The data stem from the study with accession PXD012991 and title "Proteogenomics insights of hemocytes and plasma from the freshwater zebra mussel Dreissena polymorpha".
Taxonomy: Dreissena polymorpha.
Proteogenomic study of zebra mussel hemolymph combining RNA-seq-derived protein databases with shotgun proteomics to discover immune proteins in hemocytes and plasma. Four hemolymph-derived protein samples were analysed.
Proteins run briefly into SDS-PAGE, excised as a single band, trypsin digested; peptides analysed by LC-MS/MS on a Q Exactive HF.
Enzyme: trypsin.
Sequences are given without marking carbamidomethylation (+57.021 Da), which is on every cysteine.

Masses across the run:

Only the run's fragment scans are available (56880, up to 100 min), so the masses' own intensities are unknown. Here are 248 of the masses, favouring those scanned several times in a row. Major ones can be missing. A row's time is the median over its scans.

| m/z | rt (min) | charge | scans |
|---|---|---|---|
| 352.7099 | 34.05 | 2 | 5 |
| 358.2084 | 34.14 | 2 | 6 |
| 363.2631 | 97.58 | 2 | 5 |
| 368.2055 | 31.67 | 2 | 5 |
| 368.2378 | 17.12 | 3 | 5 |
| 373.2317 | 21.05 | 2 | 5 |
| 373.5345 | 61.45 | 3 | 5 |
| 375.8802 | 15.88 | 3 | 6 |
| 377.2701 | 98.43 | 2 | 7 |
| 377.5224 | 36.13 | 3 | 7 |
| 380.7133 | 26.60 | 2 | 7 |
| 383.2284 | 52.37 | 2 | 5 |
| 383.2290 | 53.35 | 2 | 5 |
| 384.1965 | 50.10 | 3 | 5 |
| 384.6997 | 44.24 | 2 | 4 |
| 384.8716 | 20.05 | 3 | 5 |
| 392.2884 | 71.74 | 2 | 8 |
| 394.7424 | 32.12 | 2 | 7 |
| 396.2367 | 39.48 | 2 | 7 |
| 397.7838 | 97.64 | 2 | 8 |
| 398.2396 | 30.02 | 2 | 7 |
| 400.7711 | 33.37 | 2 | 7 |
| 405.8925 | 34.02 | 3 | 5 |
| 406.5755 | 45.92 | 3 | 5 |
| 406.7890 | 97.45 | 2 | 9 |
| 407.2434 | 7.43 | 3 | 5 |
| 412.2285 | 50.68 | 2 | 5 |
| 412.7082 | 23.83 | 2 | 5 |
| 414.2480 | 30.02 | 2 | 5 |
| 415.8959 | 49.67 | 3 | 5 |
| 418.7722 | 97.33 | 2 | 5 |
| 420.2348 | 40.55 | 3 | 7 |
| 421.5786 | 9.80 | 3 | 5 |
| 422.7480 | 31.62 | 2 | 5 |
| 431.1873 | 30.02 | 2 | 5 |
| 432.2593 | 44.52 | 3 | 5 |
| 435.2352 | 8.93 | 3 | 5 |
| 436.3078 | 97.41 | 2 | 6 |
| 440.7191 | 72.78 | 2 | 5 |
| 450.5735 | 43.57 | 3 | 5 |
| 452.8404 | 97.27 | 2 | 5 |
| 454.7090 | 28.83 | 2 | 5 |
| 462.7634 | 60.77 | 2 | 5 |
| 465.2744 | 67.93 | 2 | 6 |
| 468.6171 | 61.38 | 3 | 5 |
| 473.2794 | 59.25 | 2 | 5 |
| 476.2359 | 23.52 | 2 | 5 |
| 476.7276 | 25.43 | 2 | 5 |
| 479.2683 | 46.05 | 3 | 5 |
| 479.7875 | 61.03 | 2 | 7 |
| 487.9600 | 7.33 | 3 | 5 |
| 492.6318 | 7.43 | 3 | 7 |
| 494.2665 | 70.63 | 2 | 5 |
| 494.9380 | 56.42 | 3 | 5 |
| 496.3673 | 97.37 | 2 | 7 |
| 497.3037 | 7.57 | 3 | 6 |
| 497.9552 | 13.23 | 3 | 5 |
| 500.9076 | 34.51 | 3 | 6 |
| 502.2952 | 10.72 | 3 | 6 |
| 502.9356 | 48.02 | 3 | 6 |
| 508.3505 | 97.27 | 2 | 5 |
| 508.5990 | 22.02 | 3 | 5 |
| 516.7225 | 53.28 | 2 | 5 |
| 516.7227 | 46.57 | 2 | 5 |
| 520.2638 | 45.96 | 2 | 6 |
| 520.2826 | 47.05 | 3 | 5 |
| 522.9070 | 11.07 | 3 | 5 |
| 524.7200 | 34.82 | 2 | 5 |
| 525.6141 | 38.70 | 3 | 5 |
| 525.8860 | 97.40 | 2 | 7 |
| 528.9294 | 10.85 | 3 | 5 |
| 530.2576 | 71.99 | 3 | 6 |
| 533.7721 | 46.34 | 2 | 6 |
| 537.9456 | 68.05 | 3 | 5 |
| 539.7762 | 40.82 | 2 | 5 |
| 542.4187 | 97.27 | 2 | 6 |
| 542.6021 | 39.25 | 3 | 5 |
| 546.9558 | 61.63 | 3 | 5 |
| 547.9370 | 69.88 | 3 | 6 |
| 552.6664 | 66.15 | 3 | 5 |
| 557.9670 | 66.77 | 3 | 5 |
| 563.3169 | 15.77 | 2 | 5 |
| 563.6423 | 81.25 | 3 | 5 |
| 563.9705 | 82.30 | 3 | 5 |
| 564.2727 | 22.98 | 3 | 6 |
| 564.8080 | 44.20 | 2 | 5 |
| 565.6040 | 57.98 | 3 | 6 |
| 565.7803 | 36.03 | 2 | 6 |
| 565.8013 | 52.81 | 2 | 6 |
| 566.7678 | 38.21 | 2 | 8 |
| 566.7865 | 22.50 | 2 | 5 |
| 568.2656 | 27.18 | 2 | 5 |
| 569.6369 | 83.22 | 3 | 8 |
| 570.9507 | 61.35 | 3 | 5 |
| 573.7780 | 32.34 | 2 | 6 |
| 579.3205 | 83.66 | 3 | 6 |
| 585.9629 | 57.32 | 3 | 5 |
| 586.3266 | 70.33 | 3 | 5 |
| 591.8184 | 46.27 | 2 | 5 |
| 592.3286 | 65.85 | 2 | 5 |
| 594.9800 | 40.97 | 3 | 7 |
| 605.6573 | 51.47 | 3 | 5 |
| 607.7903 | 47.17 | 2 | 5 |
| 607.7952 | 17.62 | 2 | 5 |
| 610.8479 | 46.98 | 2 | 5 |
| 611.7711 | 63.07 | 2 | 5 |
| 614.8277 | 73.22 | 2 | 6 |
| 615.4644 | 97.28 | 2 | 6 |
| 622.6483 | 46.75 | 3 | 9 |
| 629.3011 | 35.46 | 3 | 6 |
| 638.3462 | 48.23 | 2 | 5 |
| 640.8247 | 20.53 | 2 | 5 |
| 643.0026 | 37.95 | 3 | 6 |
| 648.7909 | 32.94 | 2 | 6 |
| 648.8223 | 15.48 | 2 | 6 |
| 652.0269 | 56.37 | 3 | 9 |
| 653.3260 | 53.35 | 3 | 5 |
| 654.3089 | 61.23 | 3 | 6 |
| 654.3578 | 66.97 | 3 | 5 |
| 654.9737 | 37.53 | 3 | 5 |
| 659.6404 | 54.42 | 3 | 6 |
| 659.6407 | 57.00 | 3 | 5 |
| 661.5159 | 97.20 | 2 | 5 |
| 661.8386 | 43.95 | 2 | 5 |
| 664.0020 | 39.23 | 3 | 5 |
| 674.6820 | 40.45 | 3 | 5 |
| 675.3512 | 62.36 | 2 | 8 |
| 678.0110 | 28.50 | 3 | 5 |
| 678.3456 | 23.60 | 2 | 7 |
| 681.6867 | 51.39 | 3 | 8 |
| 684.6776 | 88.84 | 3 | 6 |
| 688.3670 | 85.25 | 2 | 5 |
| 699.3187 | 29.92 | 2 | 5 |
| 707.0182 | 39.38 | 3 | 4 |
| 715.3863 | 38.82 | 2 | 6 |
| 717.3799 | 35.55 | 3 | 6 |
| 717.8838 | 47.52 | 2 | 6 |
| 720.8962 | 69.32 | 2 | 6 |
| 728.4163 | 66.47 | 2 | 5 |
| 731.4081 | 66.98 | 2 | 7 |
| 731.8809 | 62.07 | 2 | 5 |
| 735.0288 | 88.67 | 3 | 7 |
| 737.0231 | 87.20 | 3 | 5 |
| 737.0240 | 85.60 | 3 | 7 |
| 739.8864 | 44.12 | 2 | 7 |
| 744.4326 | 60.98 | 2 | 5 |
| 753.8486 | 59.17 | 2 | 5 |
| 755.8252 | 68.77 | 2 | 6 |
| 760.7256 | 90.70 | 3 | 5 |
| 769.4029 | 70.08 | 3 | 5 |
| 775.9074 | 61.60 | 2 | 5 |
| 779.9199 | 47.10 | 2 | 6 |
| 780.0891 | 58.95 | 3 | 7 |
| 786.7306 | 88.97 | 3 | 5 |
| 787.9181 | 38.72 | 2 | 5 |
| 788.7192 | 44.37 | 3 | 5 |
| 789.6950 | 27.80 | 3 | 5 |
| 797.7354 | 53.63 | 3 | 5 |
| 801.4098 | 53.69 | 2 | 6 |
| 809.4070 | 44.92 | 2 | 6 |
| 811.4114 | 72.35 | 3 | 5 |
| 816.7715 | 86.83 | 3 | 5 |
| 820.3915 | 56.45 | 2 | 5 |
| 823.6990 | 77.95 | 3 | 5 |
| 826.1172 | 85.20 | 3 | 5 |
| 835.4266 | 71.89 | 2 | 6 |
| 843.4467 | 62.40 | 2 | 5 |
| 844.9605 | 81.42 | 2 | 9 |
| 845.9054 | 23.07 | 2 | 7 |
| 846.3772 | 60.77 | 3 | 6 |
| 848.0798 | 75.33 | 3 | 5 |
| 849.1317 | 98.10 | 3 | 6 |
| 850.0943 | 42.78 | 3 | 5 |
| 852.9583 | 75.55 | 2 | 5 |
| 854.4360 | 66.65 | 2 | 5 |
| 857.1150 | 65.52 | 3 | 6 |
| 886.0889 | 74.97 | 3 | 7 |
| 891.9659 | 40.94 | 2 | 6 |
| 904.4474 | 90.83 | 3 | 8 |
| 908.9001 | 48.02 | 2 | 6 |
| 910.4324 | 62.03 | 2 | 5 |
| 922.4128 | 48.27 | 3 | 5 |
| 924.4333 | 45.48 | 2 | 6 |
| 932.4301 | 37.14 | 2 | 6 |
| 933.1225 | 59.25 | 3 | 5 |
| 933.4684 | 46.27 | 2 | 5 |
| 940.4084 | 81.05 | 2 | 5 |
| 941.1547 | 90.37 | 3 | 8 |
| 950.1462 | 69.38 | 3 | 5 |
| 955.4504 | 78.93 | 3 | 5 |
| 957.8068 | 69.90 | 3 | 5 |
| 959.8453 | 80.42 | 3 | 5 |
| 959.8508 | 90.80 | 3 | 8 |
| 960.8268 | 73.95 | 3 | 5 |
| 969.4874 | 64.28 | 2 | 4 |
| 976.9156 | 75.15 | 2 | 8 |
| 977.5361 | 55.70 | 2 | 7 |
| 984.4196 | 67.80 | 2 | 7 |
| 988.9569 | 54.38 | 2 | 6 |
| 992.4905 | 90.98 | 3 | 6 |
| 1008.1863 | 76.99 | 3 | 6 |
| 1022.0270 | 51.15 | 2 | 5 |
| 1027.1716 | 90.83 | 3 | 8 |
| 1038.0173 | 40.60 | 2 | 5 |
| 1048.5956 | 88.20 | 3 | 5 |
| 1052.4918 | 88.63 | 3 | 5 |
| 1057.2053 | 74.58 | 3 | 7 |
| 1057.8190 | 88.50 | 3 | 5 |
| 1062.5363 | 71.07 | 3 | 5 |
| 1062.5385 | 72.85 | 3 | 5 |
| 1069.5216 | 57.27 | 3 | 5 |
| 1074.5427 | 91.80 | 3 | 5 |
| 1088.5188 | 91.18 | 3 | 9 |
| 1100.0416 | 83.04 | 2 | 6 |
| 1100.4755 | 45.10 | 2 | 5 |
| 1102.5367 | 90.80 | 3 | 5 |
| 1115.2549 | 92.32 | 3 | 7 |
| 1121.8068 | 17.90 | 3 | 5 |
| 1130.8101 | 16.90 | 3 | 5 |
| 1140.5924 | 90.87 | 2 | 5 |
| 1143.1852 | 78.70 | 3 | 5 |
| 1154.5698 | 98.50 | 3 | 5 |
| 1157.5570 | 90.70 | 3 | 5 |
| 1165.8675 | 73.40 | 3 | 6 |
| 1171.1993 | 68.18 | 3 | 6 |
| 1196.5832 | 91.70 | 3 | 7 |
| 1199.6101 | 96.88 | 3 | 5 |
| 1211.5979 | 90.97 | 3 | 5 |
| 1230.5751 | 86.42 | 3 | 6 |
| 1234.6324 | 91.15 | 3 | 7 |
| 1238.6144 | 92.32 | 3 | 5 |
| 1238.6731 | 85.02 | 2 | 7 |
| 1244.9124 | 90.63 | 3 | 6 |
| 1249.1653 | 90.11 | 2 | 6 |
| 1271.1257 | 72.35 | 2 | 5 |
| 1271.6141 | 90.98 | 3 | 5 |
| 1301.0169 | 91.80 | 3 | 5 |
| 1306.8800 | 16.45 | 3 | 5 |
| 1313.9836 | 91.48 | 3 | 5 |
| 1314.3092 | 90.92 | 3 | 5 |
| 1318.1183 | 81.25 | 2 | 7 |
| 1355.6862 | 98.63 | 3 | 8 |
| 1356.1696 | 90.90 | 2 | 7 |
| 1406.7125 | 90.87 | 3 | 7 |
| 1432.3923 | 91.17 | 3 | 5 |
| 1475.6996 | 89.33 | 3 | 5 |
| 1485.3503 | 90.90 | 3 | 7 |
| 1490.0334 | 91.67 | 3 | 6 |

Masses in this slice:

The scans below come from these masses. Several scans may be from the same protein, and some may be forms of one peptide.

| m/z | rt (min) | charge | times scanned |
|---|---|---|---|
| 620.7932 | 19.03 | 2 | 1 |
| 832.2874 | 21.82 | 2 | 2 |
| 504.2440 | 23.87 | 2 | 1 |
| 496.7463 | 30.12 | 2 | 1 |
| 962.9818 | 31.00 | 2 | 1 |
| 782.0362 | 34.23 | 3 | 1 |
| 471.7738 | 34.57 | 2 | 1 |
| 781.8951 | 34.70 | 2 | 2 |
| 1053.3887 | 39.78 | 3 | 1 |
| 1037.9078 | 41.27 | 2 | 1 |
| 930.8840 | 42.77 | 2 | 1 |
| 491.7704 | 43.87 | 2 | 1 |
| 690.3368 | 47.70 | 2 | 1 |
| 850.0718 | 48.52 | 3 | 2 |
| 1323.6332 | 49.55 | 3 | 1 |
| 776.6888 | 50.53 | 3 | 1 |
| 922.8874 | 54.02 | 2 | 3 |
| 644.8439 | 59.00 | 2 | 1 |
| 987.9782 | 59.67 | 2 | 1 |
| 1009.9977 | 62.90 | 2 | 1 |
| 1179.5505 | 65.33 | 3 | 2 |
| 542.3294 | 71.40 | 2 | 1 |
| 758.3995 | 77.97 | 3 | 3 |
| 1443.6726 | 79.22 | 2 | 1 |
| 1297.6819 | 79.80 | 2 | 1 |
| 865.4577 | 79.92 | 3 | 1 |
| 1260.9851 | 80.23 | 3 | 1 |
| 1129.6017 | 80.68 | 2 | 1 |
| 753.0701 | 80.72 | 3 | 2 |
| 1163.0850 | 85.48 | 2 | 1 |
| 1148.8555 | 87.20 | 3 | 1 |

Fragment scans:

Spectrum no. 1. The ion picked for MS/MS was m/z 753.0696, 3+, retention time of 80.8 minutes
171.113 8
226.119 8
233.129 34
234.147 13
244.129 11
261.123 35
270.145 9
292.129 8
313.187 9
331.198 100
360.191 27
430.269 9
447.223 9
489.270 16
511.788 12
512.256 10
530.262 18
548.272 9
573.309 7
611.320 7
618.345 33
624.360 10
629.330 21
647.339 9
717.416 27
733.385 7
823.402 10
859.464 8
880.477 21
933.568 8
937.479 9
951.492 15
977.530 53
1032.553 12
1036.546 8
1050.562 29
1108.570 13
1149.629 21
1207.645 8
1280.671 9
Annotated peaks:
mz,ion
331.198,y3+
977.530,y9+
261.123,int(PY)
233.129,int(PY-CO)
618.345,y6+
1050.562,b10+
717.416,y7+
360.191,int(PYV)
1149.629,b11+
880.477,y8+
489.270,y9++
951.492,b9+
1108.570,y10+
234.147,y2+
1032.553,b10-H2O+
244.129,int(DK)
823.402,b8+
548.272,int(PYVST)
447.223,int(PYVS)
430.269,y4+
313.187,y3-H2O+
647.339,int(PYVSTV)
1280.671,b12+
292.129,int(FGS)
171.113,b2+
1207.645,y11+
Matches:
- LGFGSFVDKVVMPYVSTVPSK - 99%

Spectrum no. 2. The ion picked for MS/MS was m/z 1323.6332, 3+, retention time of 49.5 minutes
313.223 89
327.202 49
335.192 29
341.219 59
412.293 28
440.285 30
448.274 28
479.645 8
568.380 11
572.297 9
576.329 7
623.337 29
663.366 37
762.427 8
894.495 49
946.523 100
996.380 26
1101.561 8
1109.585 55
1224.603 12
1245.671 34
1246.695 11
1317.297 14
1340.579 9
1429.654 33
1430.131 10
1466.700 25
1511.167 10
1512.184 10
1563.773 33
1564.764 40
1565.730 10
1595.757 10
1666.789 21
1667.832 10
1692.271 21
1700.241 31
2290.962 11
Annotated peaks:
mz,ion
946.523,y9+
313.223,a4+
341.219,b4+
1109.585,y10+
327.202,int(GGIV)
1564.764,b15+
663.366,y6+
1429.654,b27++
1700.241,y31++
440.285,b5+
335.192,y3+
448.274,y4+
412.293,a5+
1466.700,y13+
1666.789,y15+
1317.297,p-NH3+++
1224.603,y11+
568.380,b6+
1595.757,y14+
1511.167,b28++
762.427,y7+
576.329,y5+
Matches:
- LGGIVKPN[+0.9840]DGSCHLDGTGKYTEAENQDYPSVSQISTK with an M+2 precursor - 55%
- LGGIVKPNDGSCHLDGTGKYTEAENQDYPSVSQISTK with an M+3 precursor - 30%
- anything else - 15%
A deamidated peptide is hard to tell from a heavier isotope of the unmodified one.

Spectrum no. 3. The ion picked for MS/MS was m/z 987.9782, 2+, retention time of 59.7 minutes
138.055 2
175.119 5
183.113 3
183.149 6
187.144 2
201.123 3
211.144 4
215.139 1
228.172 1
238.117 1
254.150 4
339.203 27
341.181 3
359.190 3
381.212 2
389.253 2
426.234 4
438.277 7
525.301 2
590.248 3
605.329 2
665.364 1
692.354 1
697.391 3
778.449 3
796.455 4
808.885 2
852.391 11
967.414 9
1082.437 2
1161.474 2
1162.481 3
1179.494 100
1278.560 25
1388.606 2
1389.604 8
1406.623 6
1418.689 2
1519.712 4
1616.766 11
Annotated peaks:
mz,ion
1179.494,y10+
339.203,int(PLQ)
1278.560,y11+
1616.766,y14+
852.391,y7+
967.414,y8+
1389.604,y12-NH3+
1406.623,y12+
183.149,int(PL-CO)
175.119,y1+
211.144,int(PL)
796.455,b8+
254.150,b3-H2O+
1519.712,y13+
426.234,int(SPLQ)
183.113,b2-H2O+
697.391,b7+
1162.481,y10-NH3+
359.190,b4+
590.248,y10++
778.449,b8-H2O+
201.123,b2+
341.181,b4-H2O+
1161.474,y10-H2O+
1082.437,y9+
808.885,y14++
389.253,y3+
605.329,y5+
1388.606,y12-H2O+
187.144,int(TL-CO)
215.139,int(TL)
692.354,y6+
Matches:
- LSASPLQVPDDCSSETLR - 99%

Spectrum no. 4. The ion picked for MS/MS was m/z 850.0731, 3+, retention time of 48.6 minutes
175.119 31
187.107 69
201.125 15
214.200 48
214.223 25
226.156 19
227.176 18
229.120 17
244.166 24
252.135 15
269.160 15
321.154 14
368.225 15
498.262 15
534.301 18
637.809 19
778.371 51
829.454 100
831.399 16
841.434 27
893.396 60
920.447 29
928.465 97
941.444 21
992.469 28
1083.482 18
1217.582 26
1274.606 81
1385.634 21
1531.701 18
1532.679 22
Annotated peaks: no assignments
Matches: no confident match

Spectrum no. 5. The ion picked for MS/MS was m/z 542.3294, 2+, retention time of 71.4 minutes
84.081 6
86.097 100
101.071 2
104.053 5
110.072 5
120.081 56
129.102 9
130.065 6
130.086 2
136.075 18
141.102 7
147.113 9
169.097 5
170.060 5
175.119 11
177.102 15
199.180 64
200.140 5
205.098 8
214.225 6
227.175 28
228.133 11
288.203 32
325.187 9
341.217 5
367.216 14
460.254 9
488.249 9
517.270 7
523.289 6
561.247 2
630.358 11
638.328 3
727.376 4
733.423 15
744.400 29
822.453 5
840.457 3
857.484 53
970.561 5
Annotated peaks:
mz,ion
86.097,imm L/I
199.180,a2+
857.484,y7+
288.203,y2+
744.400,y6+
227.175,b2+
228.133,int(IN)
630.358,y5+
175.119,y1+
517.270,y4+
341.217,int(IIN)
970.561,y8+
200.140,int(IN-CO)
727.376,y6-NH3+
840.457,y7-NH3+
Matches:
- LIININDLR - 99%

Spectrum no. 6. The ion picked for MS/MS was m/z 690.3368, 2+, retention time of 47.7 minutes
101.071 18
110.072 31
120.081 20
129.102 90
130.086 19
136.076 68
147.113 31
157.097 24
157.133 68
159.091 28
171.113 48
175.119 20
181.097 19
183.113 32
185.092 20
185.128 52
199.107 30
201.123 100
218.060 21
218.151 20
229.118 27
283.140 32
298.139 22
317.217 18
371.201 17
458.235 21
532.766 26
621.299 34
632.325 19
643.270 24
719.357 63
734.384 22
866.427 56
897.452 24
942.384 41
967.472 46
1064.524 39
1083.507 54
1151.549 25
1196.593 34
Annotated peaks:
mz,ion
201.123,a2+
129.102,y1-H2O+
719.357,y7+
866.427,y8+
967.472,y9+
1064.524,y10+
147.113,y1+
229.118,b2+
532.766,y10++
1151.549,y11+
298.139,b3-H2O+
218.151,y2+
120.081,imm F
632.325,y6+
130.086,y1-NH3+
317.217,y3+
Matches:
- EVSPTFSAEDVAK - 99%
Probably mixed in: AIIGEYIYSHSK, charge 2, m/z 690.86; its peaks: b2+ 185.128, y3+ 371.201, y4+ 458.235, y5+ 621.299, y6+ 734.384, y9+ 1083.507, y10+ 1196.593

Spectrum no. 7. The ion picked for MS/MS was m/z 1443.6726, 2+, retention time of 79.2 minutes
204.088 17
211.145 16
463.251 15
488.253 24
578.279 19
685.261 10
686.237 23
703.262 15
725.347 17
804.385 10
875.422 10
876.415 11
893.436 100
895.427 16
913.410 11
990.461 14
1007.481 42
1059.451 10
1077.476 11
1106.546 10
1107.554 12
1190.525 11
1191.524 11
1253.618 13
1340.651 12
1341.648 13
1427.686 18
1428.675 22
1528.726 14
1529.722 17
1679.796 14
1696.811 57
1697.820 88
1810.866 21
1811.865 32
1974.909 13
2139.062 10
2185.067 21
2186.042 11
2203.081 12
Annotated peaks:
mz,ion
893.436,y8+
1697.820,y16+ 13C
1696.811,y16+
1007.481,y9+
1811.865,y17+ 13C
488.253,int(NPLY)
686.237,b6-NH3+
1810.866,y17+
578.279,y5+
1427.686,y13+
725.347,y6+
1529.722,y14+ 13C
211.145,int(PL)
703.262,b6+
463.251,y4+
1679.796,y16-NH3+
1528.726,y14+
990.461,y9-NH3+
1253.618,y11+
1341.648,y12+ 13C
1340.651,y12+
1107.554,y10+ 13C
913.410,b8+
1191.524,b10+ 13C
876.415,y8-NH3+
1190.525,b10+
1106.546,y10+
685.261,b6-H2O+
875.422,y8-H2O+
1059.451,b9-NH3+
Matches:
- WDTEGNPLYNPATSSFVNPAFDNTTK - 90%

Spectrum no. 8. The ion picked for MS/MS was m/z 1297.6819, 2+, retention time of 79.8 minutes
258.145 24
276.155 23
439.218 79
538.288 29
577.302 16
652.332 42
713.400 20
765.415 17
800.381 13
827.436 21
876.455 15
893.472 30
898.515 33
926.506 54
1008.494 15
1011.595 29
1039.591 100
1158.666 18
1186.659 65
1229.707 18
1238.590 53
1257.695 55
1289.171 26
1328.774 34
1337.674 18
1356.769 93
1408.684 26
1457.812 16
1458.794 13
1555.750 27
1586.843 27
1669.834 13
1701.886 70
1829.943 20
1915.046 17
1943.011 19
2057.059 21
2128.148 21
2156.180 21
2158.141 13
Annotated peaks:
mz,ion
1039.591,b9+
1356.769,b12+
439.218,y3+
1701.886,b15+
1186.659,b10+
1257.695,b11+
926.506,b8+
1238.590,y10+
652.332,y5+
1328.774,a12+
898.515,a8+
893.472,y7+
538.288,y4+
1011.595,a9+
1586.843,b14+
1555.750,y13+
1289.171,p-NH3++
1408.684,y12+
258.145,y2-H2O+
276.155,y2+
827.436,b7+
2057.059,b18+
713.400,b6+
1829.943,b16+
1943.011,b17+
1229.707,a11+
1337.674,y11+
1158.666,a10+
765.415,y6+
1457.812,b13+
1008.494,y8+
876.455,y7-NH3+
Matches:
- IRENSINVIFAVTEDQLNVYEK - 99%

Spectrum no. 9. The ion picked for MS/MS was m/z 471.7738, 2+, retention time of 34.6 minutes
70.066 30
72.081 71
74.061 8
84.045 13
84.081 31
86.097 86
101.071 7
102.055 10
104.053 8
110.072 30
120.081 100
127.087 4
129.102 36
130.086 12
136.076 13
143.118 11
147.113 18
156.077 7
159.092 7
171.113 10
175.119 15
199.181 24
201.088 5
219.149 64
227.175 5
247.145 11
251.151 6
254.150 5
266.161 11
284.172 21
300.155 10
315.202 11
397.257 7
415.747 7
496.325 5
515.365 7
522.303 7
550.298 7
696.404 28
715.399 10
Annotated peaks:
mz,ion
120.081,imm F
86.097,imm L/I
72.081,imm V
219.149,a2+
129.102,y1-H2O+
84.081,imm K-NH3
110.072,imm H
696.404,y6+
284.172,y2+
147.113,y1+
84.045,imm E-H2O
130.086,y1-NH3+
143.118,int(VA-CO)
247.145,b2+
266.161,y2-H2O+
102.055,imm E
171.113,int(VA)
300.155,int(VAE)
397.257,y3+
251.151,int(LH)
201.088,int(AE)
496.325,y4+
Matches:
- FVAEVLHK - 99%

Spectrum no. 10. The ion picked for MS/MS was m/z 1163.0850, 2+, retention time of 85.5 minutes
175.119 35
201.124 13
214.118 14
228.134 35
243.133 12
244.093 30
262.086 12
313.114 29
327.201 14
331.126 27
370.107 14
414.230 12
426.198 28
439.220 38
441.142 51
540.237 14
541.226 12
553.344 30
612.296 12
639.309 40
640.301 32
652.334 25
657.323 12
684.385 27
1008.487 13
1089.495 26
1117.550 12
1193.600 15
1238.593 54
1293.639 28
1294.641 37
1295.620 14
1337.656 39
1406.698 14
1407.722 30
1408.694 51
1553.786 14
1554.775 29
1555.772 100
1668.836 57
Against scan 8, this peptide measures about 269.19 Da lighter. The peaks in common include scan 8's y3+, y5+, y8+, y10+, y11+, y12+ and y13+. Moved by the same mass: scan 8's b8+ to 657.323 (b6+ here).
Annotated peaks:
mz,ion
1555.772,y13+
1668.836,y14+
1238.593,y10+
1408.694,y12+
639.309,b6-H2O+
1337.656,y11+
439.220,y3+
228.134,int(IN)
640.301,b6-NH3+
244.093,b2+
313.114,b3-H2O+
426.198,b4-H2O+
331.126,b3+
652.334,y5+
540.237,b5-H2O+
214.118,int(NV)
327.201,int(INV)
201.124,int(SI)
1008.487,y8+
541.226,b5-NH3+
657.323,b6+
Matches:
- ENSINVIFAVTEDQLNVYEK - 99%

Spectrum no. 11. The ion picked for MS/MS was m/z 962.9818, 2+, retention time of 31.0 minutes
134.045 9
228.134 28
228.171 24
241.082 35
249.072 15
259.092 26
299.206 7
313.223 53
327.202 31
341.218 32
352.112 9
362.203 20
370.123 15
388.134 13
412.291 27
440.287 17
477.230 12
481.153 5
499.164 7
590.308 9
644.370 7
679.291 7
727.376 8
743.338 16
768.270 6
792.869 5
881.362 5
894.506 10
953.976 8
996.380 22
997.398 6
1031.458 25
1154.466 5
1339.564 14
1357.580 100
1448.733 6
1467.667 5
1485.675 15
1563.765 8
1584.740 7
Annotated peaks:
mz,ion
1357.580,y13+
313.223,a4+
341.218,b4+
327.202,int(GGIV)
228.134,b3+
412.291,a5+
1031.458,y10+
228.171,int(VK)
362.203,y4+
440.287,b5+
743.338,y14++
1485.675,y14+
1339.564,y13-H2O+
477.230,y5+
894.506,b9+
590.308,y6+
727.376,y7+
953.976,p-H2O++
1563.765,b15+
679.291,y13++
1584.740,y15+
1448.733,b14+
1467.667,y14-H2O+
792.869,y15++
Matches:
- LGGIVKPNDGSCHLDGTGK - 99%

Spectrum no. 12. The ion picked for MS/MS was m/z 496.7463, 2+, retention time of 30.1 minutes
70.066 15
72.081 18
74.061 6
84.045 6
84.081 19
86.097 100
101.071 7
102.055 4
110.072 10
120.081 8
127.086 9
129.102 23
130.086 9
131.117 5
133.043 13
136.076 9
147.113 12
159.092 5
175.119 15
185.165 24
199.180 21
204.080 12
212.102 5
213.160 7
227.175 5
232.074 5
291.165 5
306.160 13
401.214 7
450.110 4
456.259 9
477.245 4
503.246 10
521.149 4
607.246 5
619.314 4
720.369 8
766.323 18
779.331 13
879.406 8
Annotated peaks:
mz,ion
86.097,imm L/I
129.102,y1-H2O+
199.180,a2+
84.081,imm K-NH3
72.081,imm V
766.323,y6+
133.043,imm C(cam)
147.113,y1+
204.080,int(CA-CO)
130.086,y1-NH3+
879.406,y7+
84.045,imm E-H2O
232.074,int(CA)
227.175,b2+
477.245,y4+
102.055,imm E
450.110,int(CEC)
521.149,int(CECA)
Matches:
- ILCECAVK - 65%
- anything else - 35%

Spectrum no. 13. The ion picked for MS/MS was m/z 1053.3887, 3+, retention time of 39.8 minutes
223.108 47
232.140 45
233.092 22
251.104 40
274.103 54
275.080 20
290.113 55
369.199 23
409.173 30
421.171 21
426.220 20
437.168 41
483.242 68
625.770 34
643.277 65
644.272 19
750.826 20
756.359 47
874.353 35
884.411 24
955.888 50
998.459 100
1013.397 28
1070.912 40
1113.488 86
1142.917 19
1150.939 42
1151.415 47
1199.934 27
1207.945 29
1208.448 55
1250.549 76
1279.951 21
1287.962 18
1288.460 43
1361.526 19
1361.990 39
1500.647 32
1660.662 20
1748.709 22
Annotated peaks:
mz,ion
998.459,y9+
1113.488,y10+
1250.549,y11+
483.242,y5+
643.277,y6+
290.113,b3-H2O+
1208.448,y20++ 13C
274.103,int(SGE)
955.888,y16++
223.108,a2+
756.359,y7+
232.140,y2+
1288.460,y21++ 13C
1150.939,y19++
437.168,b4+
251.104,b2+
1070.912,y18++
874.353,y15++
625.770,y11++
1500.647,y13+
409.173,a4+
1207.945,y20++
1013.397,y17++
884.411,y8+
369.199,y3+
233.092,b2-H2O+
421.171,int(SGEF)
275.080,int(CN)
426.220,y4+
750.826,y13++
1660.662,y14+
1361.526,y22++
1287.962,y21++
Matches:
- YSGEFCNCDDYSCSYHDNQLCGGHGR - 99%

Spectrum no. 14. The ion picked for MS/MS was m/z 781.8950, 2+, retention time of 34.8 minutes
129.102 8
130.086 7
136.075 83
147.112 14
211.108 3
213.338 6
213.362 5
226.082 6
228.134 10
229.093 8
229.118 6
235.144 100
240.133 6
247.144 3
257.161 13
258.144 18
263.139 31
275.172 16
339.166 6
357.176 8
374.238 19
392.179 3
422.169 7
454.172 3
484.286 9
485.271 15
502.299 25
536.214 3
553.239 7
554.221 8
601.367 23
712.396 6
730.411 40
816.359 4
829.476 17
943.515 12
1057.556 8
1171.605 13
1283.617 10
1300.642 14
Annotated peaks:
mz,ion
235.144,a2+
136.075,imm Y
730.411,y6+
263.139,b2+
502.299,y4+
601.367,y5+
374.238,y3+
258.144,y2-NH3+
829.476,y7+
275.172,y2+
485.271,y4-NH3+
1300.642,y11+
147.112,y1+
257.161,y2-H2O+
1171.605,y10+
943.515,y8+
228.134,int(VQ)
1283.617,y11-NH3+
484.286,y4-H2O+
129.102,y1-H2O+
357.176,int(EVQ)
1057.556,y9+
229.093,int(NN)
130.086,y1-NH3+
712.396,y6-H2O+
229.118,int(VE)
339.166,int(EVQ-H2O)
816.359,b7-NH3+
392.179,b3+
211.108,int(VE-H2O)
Matches:
- YVENNNVEVQVQK - 99%

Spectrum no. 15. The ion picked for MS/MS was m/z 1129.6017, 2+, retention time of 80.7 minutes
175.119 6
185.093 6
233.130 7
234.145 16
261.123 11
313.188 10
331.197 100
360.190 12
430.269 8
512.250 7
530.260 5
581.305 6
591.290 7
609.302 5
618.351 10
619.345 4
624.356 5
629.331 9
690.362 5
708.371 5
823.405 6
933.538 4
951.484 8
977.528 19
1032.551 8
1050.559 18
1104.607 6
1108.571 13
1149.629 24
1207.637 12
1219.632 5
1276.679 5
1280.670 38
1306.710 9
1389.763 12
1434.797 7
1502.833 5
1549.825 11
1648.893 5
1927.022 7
Annotated peaks:
mz,ion
331.197,y3+
1280.670,b12+
1149.629,b11+
977.528,y9+
1050.559,b10+
234.145,y2+
1108.571,y10+
1207.637,y11+
360.190,int(PYV)
261.123,int(PY)
1549.825,y14+
618.351,y6+
313.188,y3-H2O+
1306.710,y12+
430.269,y4+
1032.551,b10-H2O+
951.484,b9+
1927.022,b18+
1434.797,y13+
233.130,int(PY-CO)
591.290,b6-H2O+
581.305,a6+
823.405,b8+
185.093,int(PS)
708.371,b7+
1648.893,y15+
690.362,b7-H2O+
609.302,b6+
Matches:
- LGFGSFVDKVVMPYVSTVPSK with an M+1 precursor - 99%

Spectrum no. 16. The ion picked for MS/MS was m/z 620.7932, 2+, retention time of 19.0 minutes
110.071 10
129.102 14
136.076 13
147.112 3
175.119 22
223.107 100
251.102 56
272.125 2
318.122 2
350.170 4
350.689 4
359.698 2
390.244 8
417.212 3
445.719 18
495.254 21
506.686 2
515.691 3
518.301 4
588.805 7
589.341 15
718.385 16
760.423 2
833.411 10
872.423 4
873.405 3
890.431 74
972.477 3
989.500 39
Annotated peaks: no assignments
Matches: not identified

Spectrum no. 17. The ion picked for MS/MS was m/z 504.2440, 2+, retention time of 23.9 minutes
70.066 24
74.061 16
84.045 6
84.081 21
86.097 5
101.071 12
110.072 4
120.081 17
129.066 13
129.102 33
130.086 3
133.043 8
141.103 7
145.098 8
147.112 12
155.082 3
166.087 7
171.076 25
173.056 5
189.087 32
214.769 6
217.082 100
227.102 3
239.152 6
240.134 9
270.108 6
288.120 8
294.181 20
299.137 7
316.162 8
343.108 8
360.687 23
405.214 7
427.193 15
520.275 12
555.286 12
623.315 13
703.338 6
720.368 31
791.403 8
Annotated peaks:
mz,ion
217.082,b2+
189.087,a2+
720.368,y6+
70.066,imm P
360.687,y6++
84.081,imm K-NH3
294.181,y2+
120.081,imm F
74.061,a1+
427.193,int(PSNQ)
623.315,y5+
555.286,int(PSNQK)
101.071,imm Q
288.120,b3+
791.403,y7+
405.214,y3-NH3+
299.137,int(PSN)
166.087,y1+
84.045,imm Q-NH3
703.338,y6-NH3+
270.108,b3-H2O+
Matches:
- TDAPSNQKF - 99%

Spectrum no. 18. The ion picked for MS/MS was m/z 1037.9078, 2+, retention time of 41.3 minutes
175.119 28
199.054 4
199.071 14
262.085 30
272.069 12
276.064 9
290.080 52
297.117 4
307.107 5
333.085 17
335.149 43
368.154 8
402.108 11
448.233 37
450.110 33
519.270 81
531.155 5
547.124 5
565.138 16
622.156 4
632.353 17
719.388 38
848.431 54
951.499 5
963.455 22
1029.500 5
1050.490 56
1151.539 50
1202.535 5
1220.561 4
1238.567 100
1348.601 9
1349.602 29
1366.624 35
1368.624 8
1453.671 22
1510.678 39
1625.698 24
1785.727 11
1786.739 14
Annotated peaks:
mz,ion
1238.567,y11+
519.270,y4+
1050.490,y9+
848.431,y7+
290.080,b2+
1151.539,y10+
335.149,y2+
1510.678,y14+
719.388,y6+
448.233,y3+
1366.624,y12+
450.110,b3+
262.085,a2+
1349.602,y12-NH3+
175.119,y1+
1625.698,y15+
963.455,y8+
632.353,y5+
333.085,int(CDG)
565.138,b4+
1786.739,y16+ 13C
272.069,b2-H2O+
1785.727,y16+
276.064,int(CD)
547.124,b4-H2O+
622.156,b5+
1220.561,y11-H2O+
Matches:
- CECDGSQSTSDESIALCR - 99%

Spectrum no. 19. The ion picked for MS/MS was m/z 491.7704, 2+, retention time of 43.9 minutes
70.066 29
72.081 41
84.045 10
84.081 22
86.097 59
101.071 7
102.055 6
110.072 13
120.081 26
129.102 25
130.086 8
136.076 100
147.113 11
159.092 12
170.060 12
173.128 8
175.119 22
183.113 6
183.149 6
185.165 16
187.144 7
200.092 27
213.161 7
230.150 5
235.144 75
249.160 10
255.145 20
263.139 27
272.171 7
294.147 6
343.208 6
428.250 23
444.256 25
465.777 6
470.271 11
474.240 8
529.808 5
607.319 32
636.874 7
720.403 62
Annotated peaks:
mz,ion
136.076,imm Y
235.144,a2+
720.403,y6+
86.097,imm L/I
72.081,imm V
607.319,y5+
70.066,imm P
263.139,b2+
444.256,y4+
175.119,y1+
255.145,y2-NH3+
185.165,int(VL-CO)
213.161,int(VL)
272.171,y2+
343.208,y3+
Matches:
- YVLYTAPR - 99%

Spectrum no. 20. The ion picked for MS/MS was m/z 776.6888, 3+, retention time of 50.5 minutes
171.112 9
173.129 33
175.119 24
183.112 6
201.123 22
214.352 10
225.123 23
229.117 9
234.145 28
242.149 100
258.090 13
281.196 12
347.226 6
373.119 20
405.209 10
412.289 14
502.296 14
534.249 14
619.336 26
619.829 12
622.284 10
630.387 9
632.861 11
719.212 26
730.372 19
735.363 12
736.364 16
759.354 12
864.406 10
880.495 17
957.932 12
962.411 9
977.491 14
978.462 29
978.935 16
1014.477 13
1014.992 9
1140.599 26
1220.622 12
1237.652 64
Annotated peaks:
mz,ion
242.149,b2+
1237.652,y10+
719.212,int(PCDGCE)
619.336,y10++
1140.599,y9+
225.123,b2-NH3+
373.119,int(PCD)
880.495,y7+
736.364,int(PPYSYK)
502.296,y4+
1220.622,y10-NH3+
630.387,y5+
Matches:
- LQMPCDGCEPPYSYKNQLK - 90%

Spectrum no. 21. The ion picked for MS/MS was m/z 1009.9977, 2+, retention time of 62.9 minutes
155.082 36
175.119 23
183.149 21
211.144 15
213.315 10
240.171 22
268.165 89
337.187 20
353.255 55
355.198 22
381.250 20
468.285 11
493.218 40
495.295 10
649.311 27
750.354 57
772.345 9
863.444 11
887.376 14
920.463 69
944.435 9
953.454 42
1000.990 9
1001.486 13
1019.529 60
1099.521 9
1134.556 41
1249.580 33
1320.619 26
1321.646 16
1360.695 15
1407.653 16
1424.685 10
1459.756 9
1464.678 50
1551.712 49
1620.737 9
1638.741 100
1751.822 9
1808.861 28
Annotated peaks:
mz,ion
1638.741,y17+
268.165,b3+
920.463,y9+
1019.529,y10+
750.354,y7+
353.255,a4+
1464.678,y15+
1551.712,y16+
953.454,y20++
1134.556,y11+
493.218,y4+
155.082,int(PG)
1249.580,y12+
1808.861,y19+
649.311,y6+
1320.619,y13+
175.119,y1+
355.198,int(PGIS)
240.171,a3+
183.149,a2+
381.250,b4+
1407.653,y14+
211.144,b2+
1001.486,p-NH3++
468.285,b5+
863.444,y8+
1620.737,y17-H2O+
1099.521,b12+
1000.990,p-H2O++
1751.822,y18+
Matches:
- LPGISSGSADDVGITGVGTCR - 99%

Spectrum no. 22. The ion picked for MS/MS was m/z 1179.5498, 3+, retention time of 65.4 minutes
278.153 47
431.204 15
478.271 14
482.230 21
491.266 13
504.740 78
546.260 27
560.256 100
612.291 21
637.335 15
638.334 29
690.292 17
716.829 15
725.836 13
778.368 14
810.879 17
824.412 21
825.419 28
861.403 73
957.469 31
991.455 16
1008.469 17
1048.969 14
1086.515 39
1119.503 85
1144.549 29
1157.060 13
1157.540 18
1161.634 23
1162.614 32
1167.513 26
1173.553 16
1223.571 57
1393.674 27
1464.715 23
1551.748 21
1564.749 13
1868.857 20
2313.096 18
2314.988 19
Annotated peaks: no assignments
Matches: none found

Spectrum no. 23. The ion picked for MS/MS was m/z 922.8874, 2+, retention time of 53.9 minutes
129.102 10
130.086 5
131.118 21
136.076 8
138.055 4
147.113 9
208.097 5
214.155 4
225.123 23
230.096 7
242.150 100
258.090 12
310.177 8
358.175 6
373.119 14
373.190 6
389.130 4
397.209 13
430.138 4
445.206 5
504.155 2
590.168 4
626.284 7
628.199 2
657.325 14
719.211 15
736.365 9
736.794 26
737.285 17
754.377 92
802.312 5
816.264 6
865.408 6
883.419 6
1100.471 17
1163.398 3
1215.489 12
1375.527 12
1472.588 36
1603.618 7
Against scan 20, this peptide measures about 483.28 Da lighter. Recurring here: scan 20's b2+. Shifted by that mass: that scan's y7+ to 397.209 (y3+ here), y9+ to 657.325 (y5+ here), y10+ to 754.377 (y6+ here).
Annotated peaks:
mz,ion
242.150,b2+
754.377,y6+
1472.588,y12+
736.794,y12++
225.123,b2-NH3+
1100.471,y9+
719.211,int(PCDGCE)
657.325,y5+
373.119,int(PCD)
397.209,y3+
1215.489,y10+
1375.527,y11+
258.090,int(PC)
129.102,y1-H2O+
736.365,y6-H2O+
147.113,y1+
310.177,y2+
136.076,imm Y
230.096,int(PC-CO)
1603.618,y13+
865.408,y7-H2O+
358.175,int(PPY)
373.190,b3+
883.419,y7+
130.086,y1-NH3+
445.206,int(PPYS)
214.155,a2+
389.130,int(MPC)
590.168,int(PCDGC)
430.138,int(PCDG)
504.155,int(MPCD)
Matches:
- LQMPCDGCEPPYSYK - 99%

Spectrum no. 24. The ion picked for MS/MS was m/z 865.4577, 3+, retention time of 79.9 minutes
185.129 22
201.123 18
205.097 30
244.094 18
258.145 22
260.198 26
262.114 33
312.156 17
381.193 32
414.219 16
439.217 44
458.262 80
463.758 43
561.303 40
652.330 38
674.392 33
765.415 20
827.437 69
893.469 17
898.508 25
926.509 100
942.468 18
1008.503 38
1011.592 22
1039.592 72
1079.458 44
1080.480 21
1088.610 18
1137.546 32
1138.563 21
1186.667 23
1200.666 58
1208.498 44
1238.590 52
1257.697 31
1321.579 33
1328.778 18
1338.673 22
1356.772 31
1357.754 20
The same neutral mass as scan 8, at another charge and at about the same time. Shared peaks include scan 8's b11+, b12+, y3+, y5+, y6+, y7+, y8+ and y10+.
Annotated peaks:
mz,ion
926.509,b8+
1039.592,b9+
827.437,b7+
1238.590,y10+
439.217,y3+
463.758,b8++
652.330,y5+
1008.503,y8+
1137.546,y9+
1356.772,b12+
1257.697,b11+
898.508,a8+
1186.667,b10+
1011.592,a9+
258.145,y2-H2O+
765.415,y6+
1328.778,a12+
201.123,int(SI)
244.094,int(EN)
893.469,y7+
414.219,b7++
Matches:
- IRENSINVIFAVTEDQLNVYEK - 99%

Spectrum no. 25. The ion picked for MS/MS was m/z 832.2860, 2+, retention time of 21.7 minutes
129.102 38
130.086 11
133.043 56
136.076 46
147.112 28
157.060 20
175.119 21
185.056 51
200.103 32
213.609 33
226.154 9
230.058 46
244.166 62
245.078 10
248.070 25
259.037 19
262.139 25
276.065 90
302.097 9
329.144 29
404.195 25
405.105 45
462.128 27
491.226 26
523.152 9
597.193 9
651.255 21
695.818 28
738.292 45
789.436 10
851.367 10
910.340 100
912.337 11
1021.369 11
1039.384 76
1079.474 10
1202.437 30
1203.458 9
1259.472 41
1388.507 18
Annotated peaks:
mz,ion
910.340,y8+
276.065,b2+
1039.384,y9+
244.166,y2+
133.043,a1+
136.076,imm Y
405.105,b3+
738.292,y6+
1259.472,y11+
129.102,y1-H2O+
1202.437,y10+
147.112,y1+
462.128,b4+
491.226,y4+
404.195,y3+
248.070,a2+
651.255,y5+
1388.507,y12+
1021.369,y9-H2O+
130.086,y1-NH3+
245.078,int(DE)
226.154,y2-H2O+
302.097,int(DEG)
Matches:
- CDEGYEGDSCSCPK - 99%

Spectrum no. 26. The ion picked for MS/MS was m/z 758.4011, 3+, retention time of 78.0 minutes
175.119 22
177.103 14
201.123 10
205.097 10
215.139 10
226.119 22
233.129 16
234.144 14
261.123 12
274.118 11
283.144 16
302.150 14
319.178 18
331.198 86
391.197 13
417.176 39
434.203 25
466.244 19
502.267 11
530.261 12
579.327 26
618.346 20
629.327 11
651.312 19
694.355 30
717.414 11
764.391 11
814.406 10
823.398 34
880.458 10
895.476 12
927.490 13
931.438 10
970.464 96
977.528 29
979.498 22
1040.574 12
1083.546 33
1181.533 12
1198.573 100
Against scan 1, this peptide measures about 15.99 Da heavier. Shared peaks include that scan's b8+, y2+, y3+, y6+, y7+ and y9+.
Annotated peaks:
mz,ion
331.198,y3+
823.398,b8+
977.528,y9+
618.346,y6+
234.144,y2+
391.197,int(GSFV)
717.414,y7+
Matches:
- LGFGSFVDKVVM[+15.9949]PYVSTVPSK - 90%

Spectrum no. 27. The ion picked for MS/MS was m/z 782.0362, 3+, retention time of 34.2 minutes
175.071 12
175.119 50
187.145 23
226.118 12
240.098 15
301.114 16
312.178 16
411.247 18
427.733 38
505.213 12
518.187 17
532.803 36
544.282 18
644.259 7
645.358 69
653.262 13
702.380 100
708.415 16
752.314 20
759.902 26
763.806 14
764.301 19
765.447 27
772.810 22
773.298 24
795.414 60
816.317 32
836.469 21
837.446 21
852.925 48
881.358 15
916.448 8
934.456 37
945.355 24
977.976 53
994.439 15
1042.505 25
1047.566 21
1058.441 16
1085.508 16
Annotated peaks:
mz,ion
702.380,y14++
645.358,y13++
795.414,y16++
977.976,y19++
175.119,y1+
852.925,y17++
427.733,y9++
934.456,y18++
532.803,y11++
1047.566,y11-NH3+
544.282,y6+
301.114,b4-H2O+
175.071,b2+
226.118,int(PQ)
Matches:
- SSSGASYDADNPQPLPGRPGSAGR - 99%

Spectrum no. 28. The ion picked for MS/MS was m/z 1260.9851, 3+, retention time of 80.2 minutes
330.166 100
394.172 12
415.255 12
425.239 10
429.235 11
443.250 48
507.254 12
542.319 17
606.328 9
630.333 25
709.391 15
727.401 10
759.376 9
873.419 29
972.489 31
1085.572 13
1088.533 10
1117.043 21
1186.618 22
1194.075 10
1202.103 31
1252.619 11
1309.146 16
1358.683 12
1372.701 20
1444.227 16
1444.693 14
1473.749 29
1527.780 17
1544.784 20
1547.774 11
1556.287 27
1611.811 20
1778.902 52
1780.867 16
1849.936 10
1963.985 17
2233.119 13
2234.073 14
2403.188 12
Annotated peaks:
mz,ion
330.166,b3+
1778.902,y16+
443.250,b4+
1202.103,y23++
972.489,y9+
873.419,y8+
1473.749,y13+
1556.287,y31++
630.333,y6+
1186.618,y11+
1117.043,y21++
1372.701,y12+
1544.784,y14+
1611.811,y32-NH3++
1527.780,y30++
1963.985,y18+
542.319,b5+
1309.146,y25++
709.391,b7-H2O+
1085.572,y10+
2403.188,y23+
1358.683,y26++
415.255,a4+
1547.774,y31-NH3++
727.401,b7+
1088.533,y20++
425.239,b4-H2O+
1849.936,y17+
759.376,y7+
Matches:
- SLEIVQGPAGLVVDGLGPDNAPHATWTIVNEGGNQVR - 99%

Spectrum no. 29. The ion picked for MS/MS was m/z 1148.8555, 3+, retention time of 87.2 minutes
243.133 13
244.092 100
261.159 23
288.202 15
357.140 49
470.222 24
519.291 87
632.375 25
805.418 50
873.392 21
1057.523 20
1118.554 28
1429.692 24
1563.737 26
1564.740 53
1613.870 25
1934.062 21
Annotated peaks: no assignments
Matches: unknown

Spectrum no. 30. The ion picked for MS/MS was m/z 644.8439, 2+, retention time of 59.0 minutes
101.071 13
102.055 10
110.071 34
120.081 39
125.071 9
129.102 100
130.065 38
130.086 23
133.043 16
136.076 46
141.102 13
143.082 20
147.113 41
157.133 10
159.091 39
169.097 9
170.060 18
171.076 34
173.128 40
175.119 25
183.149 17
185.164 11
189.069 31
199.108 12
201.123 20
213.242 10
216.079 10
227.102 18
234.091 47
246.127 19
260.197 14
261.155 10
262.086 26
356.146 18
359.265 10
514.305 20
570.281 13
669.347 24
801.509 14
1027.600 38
Annotated peaks:
mz,ion
129.102,y1-H2O+
234.091,a2+
147.113,y1+
1027.600,y9+
262.086,b2+
669.347,int(PEETLV)
130.086,y1-NH3+
514.305,y9++
356.146,int(PEE)
133.043,a1+
260.197,y2+
801.509,y7+
570.281,int(PEETL)
102.055,imm E
359.265,y3+
Matches:
- CTPEETLVVLK - 99%

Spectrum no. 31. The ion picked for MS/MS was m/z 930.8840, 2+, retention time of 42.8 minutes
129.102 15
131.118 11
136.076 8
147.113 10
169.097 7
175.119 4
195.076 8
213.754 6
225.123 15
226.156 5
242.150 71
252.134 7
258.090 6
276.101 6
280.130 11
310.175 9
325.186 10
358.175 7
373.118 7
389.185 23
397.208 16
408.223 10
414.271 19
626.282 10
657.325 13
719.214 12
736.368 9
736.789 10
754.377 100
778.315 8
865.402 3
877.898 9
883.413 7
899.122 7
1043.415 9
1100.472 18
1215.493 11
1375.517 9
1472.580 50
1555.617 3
Compared with scan 23, this peptide measures about 15.99 Da heavier. Shared peaks include that scan's y5+, y6+, y7+, y9+, y10+, y11+, y12+ and y12++. Moved by the same mass: that scan's b3+ to 389.185.
Annotated peaks:
mz,ion
754.377,y6+
242.150,b2+
1472.580,y12+
389.185,b3+
1100.472,y9+
397.208,y3+
129.102,y1-H2O+
225.123,b2-NH3+
657.325,y5+
719.214,int(PCDGCE)
1215.493,y10+
325.186,b3-CH4SO+
736.789,y12++
147.113,y1+
1375.517,y11+
310.175,y2+
736.368,y6-H2O+
136.076,imm Y
358.175,int(PPY)
883.413,y7+
373.118,int(PCD)
276.101,int(QM[+15.9949])
258.090,int(PC)
1555.617,y13-CH4SO+
865.402,y7-H2O+
Matches:
- LQM[+15.9949]PCDGCEPPYSYK - 99%

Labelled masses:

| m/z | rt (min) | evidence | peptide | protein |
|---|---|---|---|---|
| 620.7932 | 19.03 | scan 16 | no label | - |
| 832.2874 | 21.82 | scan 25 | CDEGYEGDSCSCPK | Integrin beta (A0A9D4MDC5) |
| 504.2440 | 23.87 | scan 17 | TDAPSNQKF | a variant or close relative of Integrin beta (A0A9D4MDC5) |
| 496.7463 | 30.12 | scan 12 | ILCECAVK (uncertain) | Nuclear cap-binding protein subunit 1 (A0A9D4DB79), if the peptide is right |
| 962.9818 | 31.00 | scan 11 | LGGIVKPNDGSCHLDGTGK | Integrin beta (A0A9D4MDC5) |
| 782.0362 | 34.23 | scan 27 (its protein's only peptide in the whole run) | SSSGASYDADNPQPLPGRPGSAGR | Uncharacterized protein (A0A9D4IS11) (rests on one peptide) |
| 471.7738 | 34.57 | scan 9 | FVAEVLHK | Nuclear cap-binding protein subunit 1 (A0A9D4DB79) |
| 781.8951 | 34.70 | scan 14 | YVENNNVEVQVQK | Integrin beta (A0A9D4MDC5) |
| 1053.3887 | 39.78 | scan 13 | YSGEFCNCDDYSCSYHDNQLCGGHGR | Integrin beta (A0A9D4MDC5) |
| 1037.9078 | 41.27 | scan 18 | CECDGSQSTSDESIALCR | Integrin beta (A0A9D4MDC5) |
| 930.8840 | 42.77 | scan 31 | LQM[+15.9949]PCDGCEPPYSYK | Integrin beta (A0A9D4MDC5) |
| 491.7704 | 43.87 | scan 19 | YVLYTAPR | DNA replication licensing factor MCM3 (A0A9D3Z3D3) |
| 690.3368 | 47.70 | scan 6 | EVSPTFSAEDVAK | DNA replication licensing factor MCM3 (A0A9D3Z3D3) |
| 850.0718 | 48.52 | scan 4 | no label | - |
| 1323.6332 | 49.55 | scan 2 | LGGIVKPN[+0.9840]DGSCHLDGTGKYTEAENQDYPSVSQISTK with an M+2 precursor (uncertain) | Integrin beta (A0A9D4MDC5) |
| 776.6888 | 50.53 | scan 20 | LQMPCDGCEPPYSYKNQLK | Integrin beta (A0A9D4MDC5) |
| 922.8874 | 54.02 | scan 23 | LQMPCDGCEPPYSYK | Integrin beta (A0A9D4MDC5) |
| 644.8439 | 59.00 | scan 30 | CTPEETLVVLK | Nuclear cap-binding protein subunit 1 (A0A9D4DB79) |
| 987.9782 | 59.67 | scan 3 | LSASPLQVPDDCSSETLR | Uncharacterized protein (A0A9D4JY50) |
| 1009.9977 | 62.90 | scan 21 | LPGISSGSADDVGITGVGTCR | Uncharacterized protein (A0A9D4M2D1) |
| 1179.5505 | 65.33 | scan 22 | no label | - |
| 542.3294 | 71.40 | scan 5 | LIININDLR | DNA replication licensing factor MCM3 (A0A9D3Z3D3) |
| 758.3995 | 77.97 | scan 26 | LGFGSFVDKVVM[+15.9949]PYVSTVPSK | Integrin beta (A0A9D4MDC5) |
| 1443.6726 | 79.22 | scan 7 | WDTEGNPLYNPATSSFVNPAFDNTTK | Integrin beta (A0A9D4MDC5) |
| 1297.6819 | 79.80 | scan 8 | IRENSINVIFAVTEDQLNVYEK | Integrin beta (A0A9D4MDC5) |
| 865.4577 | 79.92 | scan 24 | IRENSINVIFAVTEDQLNVYEK | Integrin beta (A0A9D4MDC5) |
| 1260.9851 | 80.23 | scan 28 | SLEIVQGPAGLVVDGLGPDNAPHATWTIVNEGGNQVR | Uncharacterized protein (A0A9D3YMB4) |
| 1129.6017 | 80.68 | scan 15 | LGFGSFVDKVVMPYVSTVPSK with an M+1 precursor | Integrin beta (A0A9D4MDC5) |
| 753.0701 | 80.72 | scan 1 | LGFGSFVDKVVMPYVSTVPSK | Integrin beta (A0A9D4MDC5) |
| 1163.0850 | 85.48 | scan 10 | ENSINVIFAVTEDQLNVYEK | Integrin beta (A0A9D4MDC5) |
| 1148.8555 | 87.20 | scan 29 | no label | - |

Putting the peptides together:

- Scans 1, 2, 7, 8, 10, 11, 13, 14, 15, 17, 18, 20, 23, 24, 25, 26 and 31: 13 peptides of Integrin beta (DPMN_036861, A0A9D4MDC5) or of its close relatives.
- Scans 5, 6 and 19: 3 peptides of DNA replication licensing factor MCM3 (DPMN_068947, A0A9D3Z3D3). These scans cover residues 48-56, 272-284 and 358-365 of its 691 residues.
- Scans 9 and 30: 2 peptides of Nuclear cap-binding protein subunit 1 (DPMN_048232, A0A9D4DB79). These scans cover residues 453-460 and 517-527 of its 792 residues. Scan 12 may belong here too.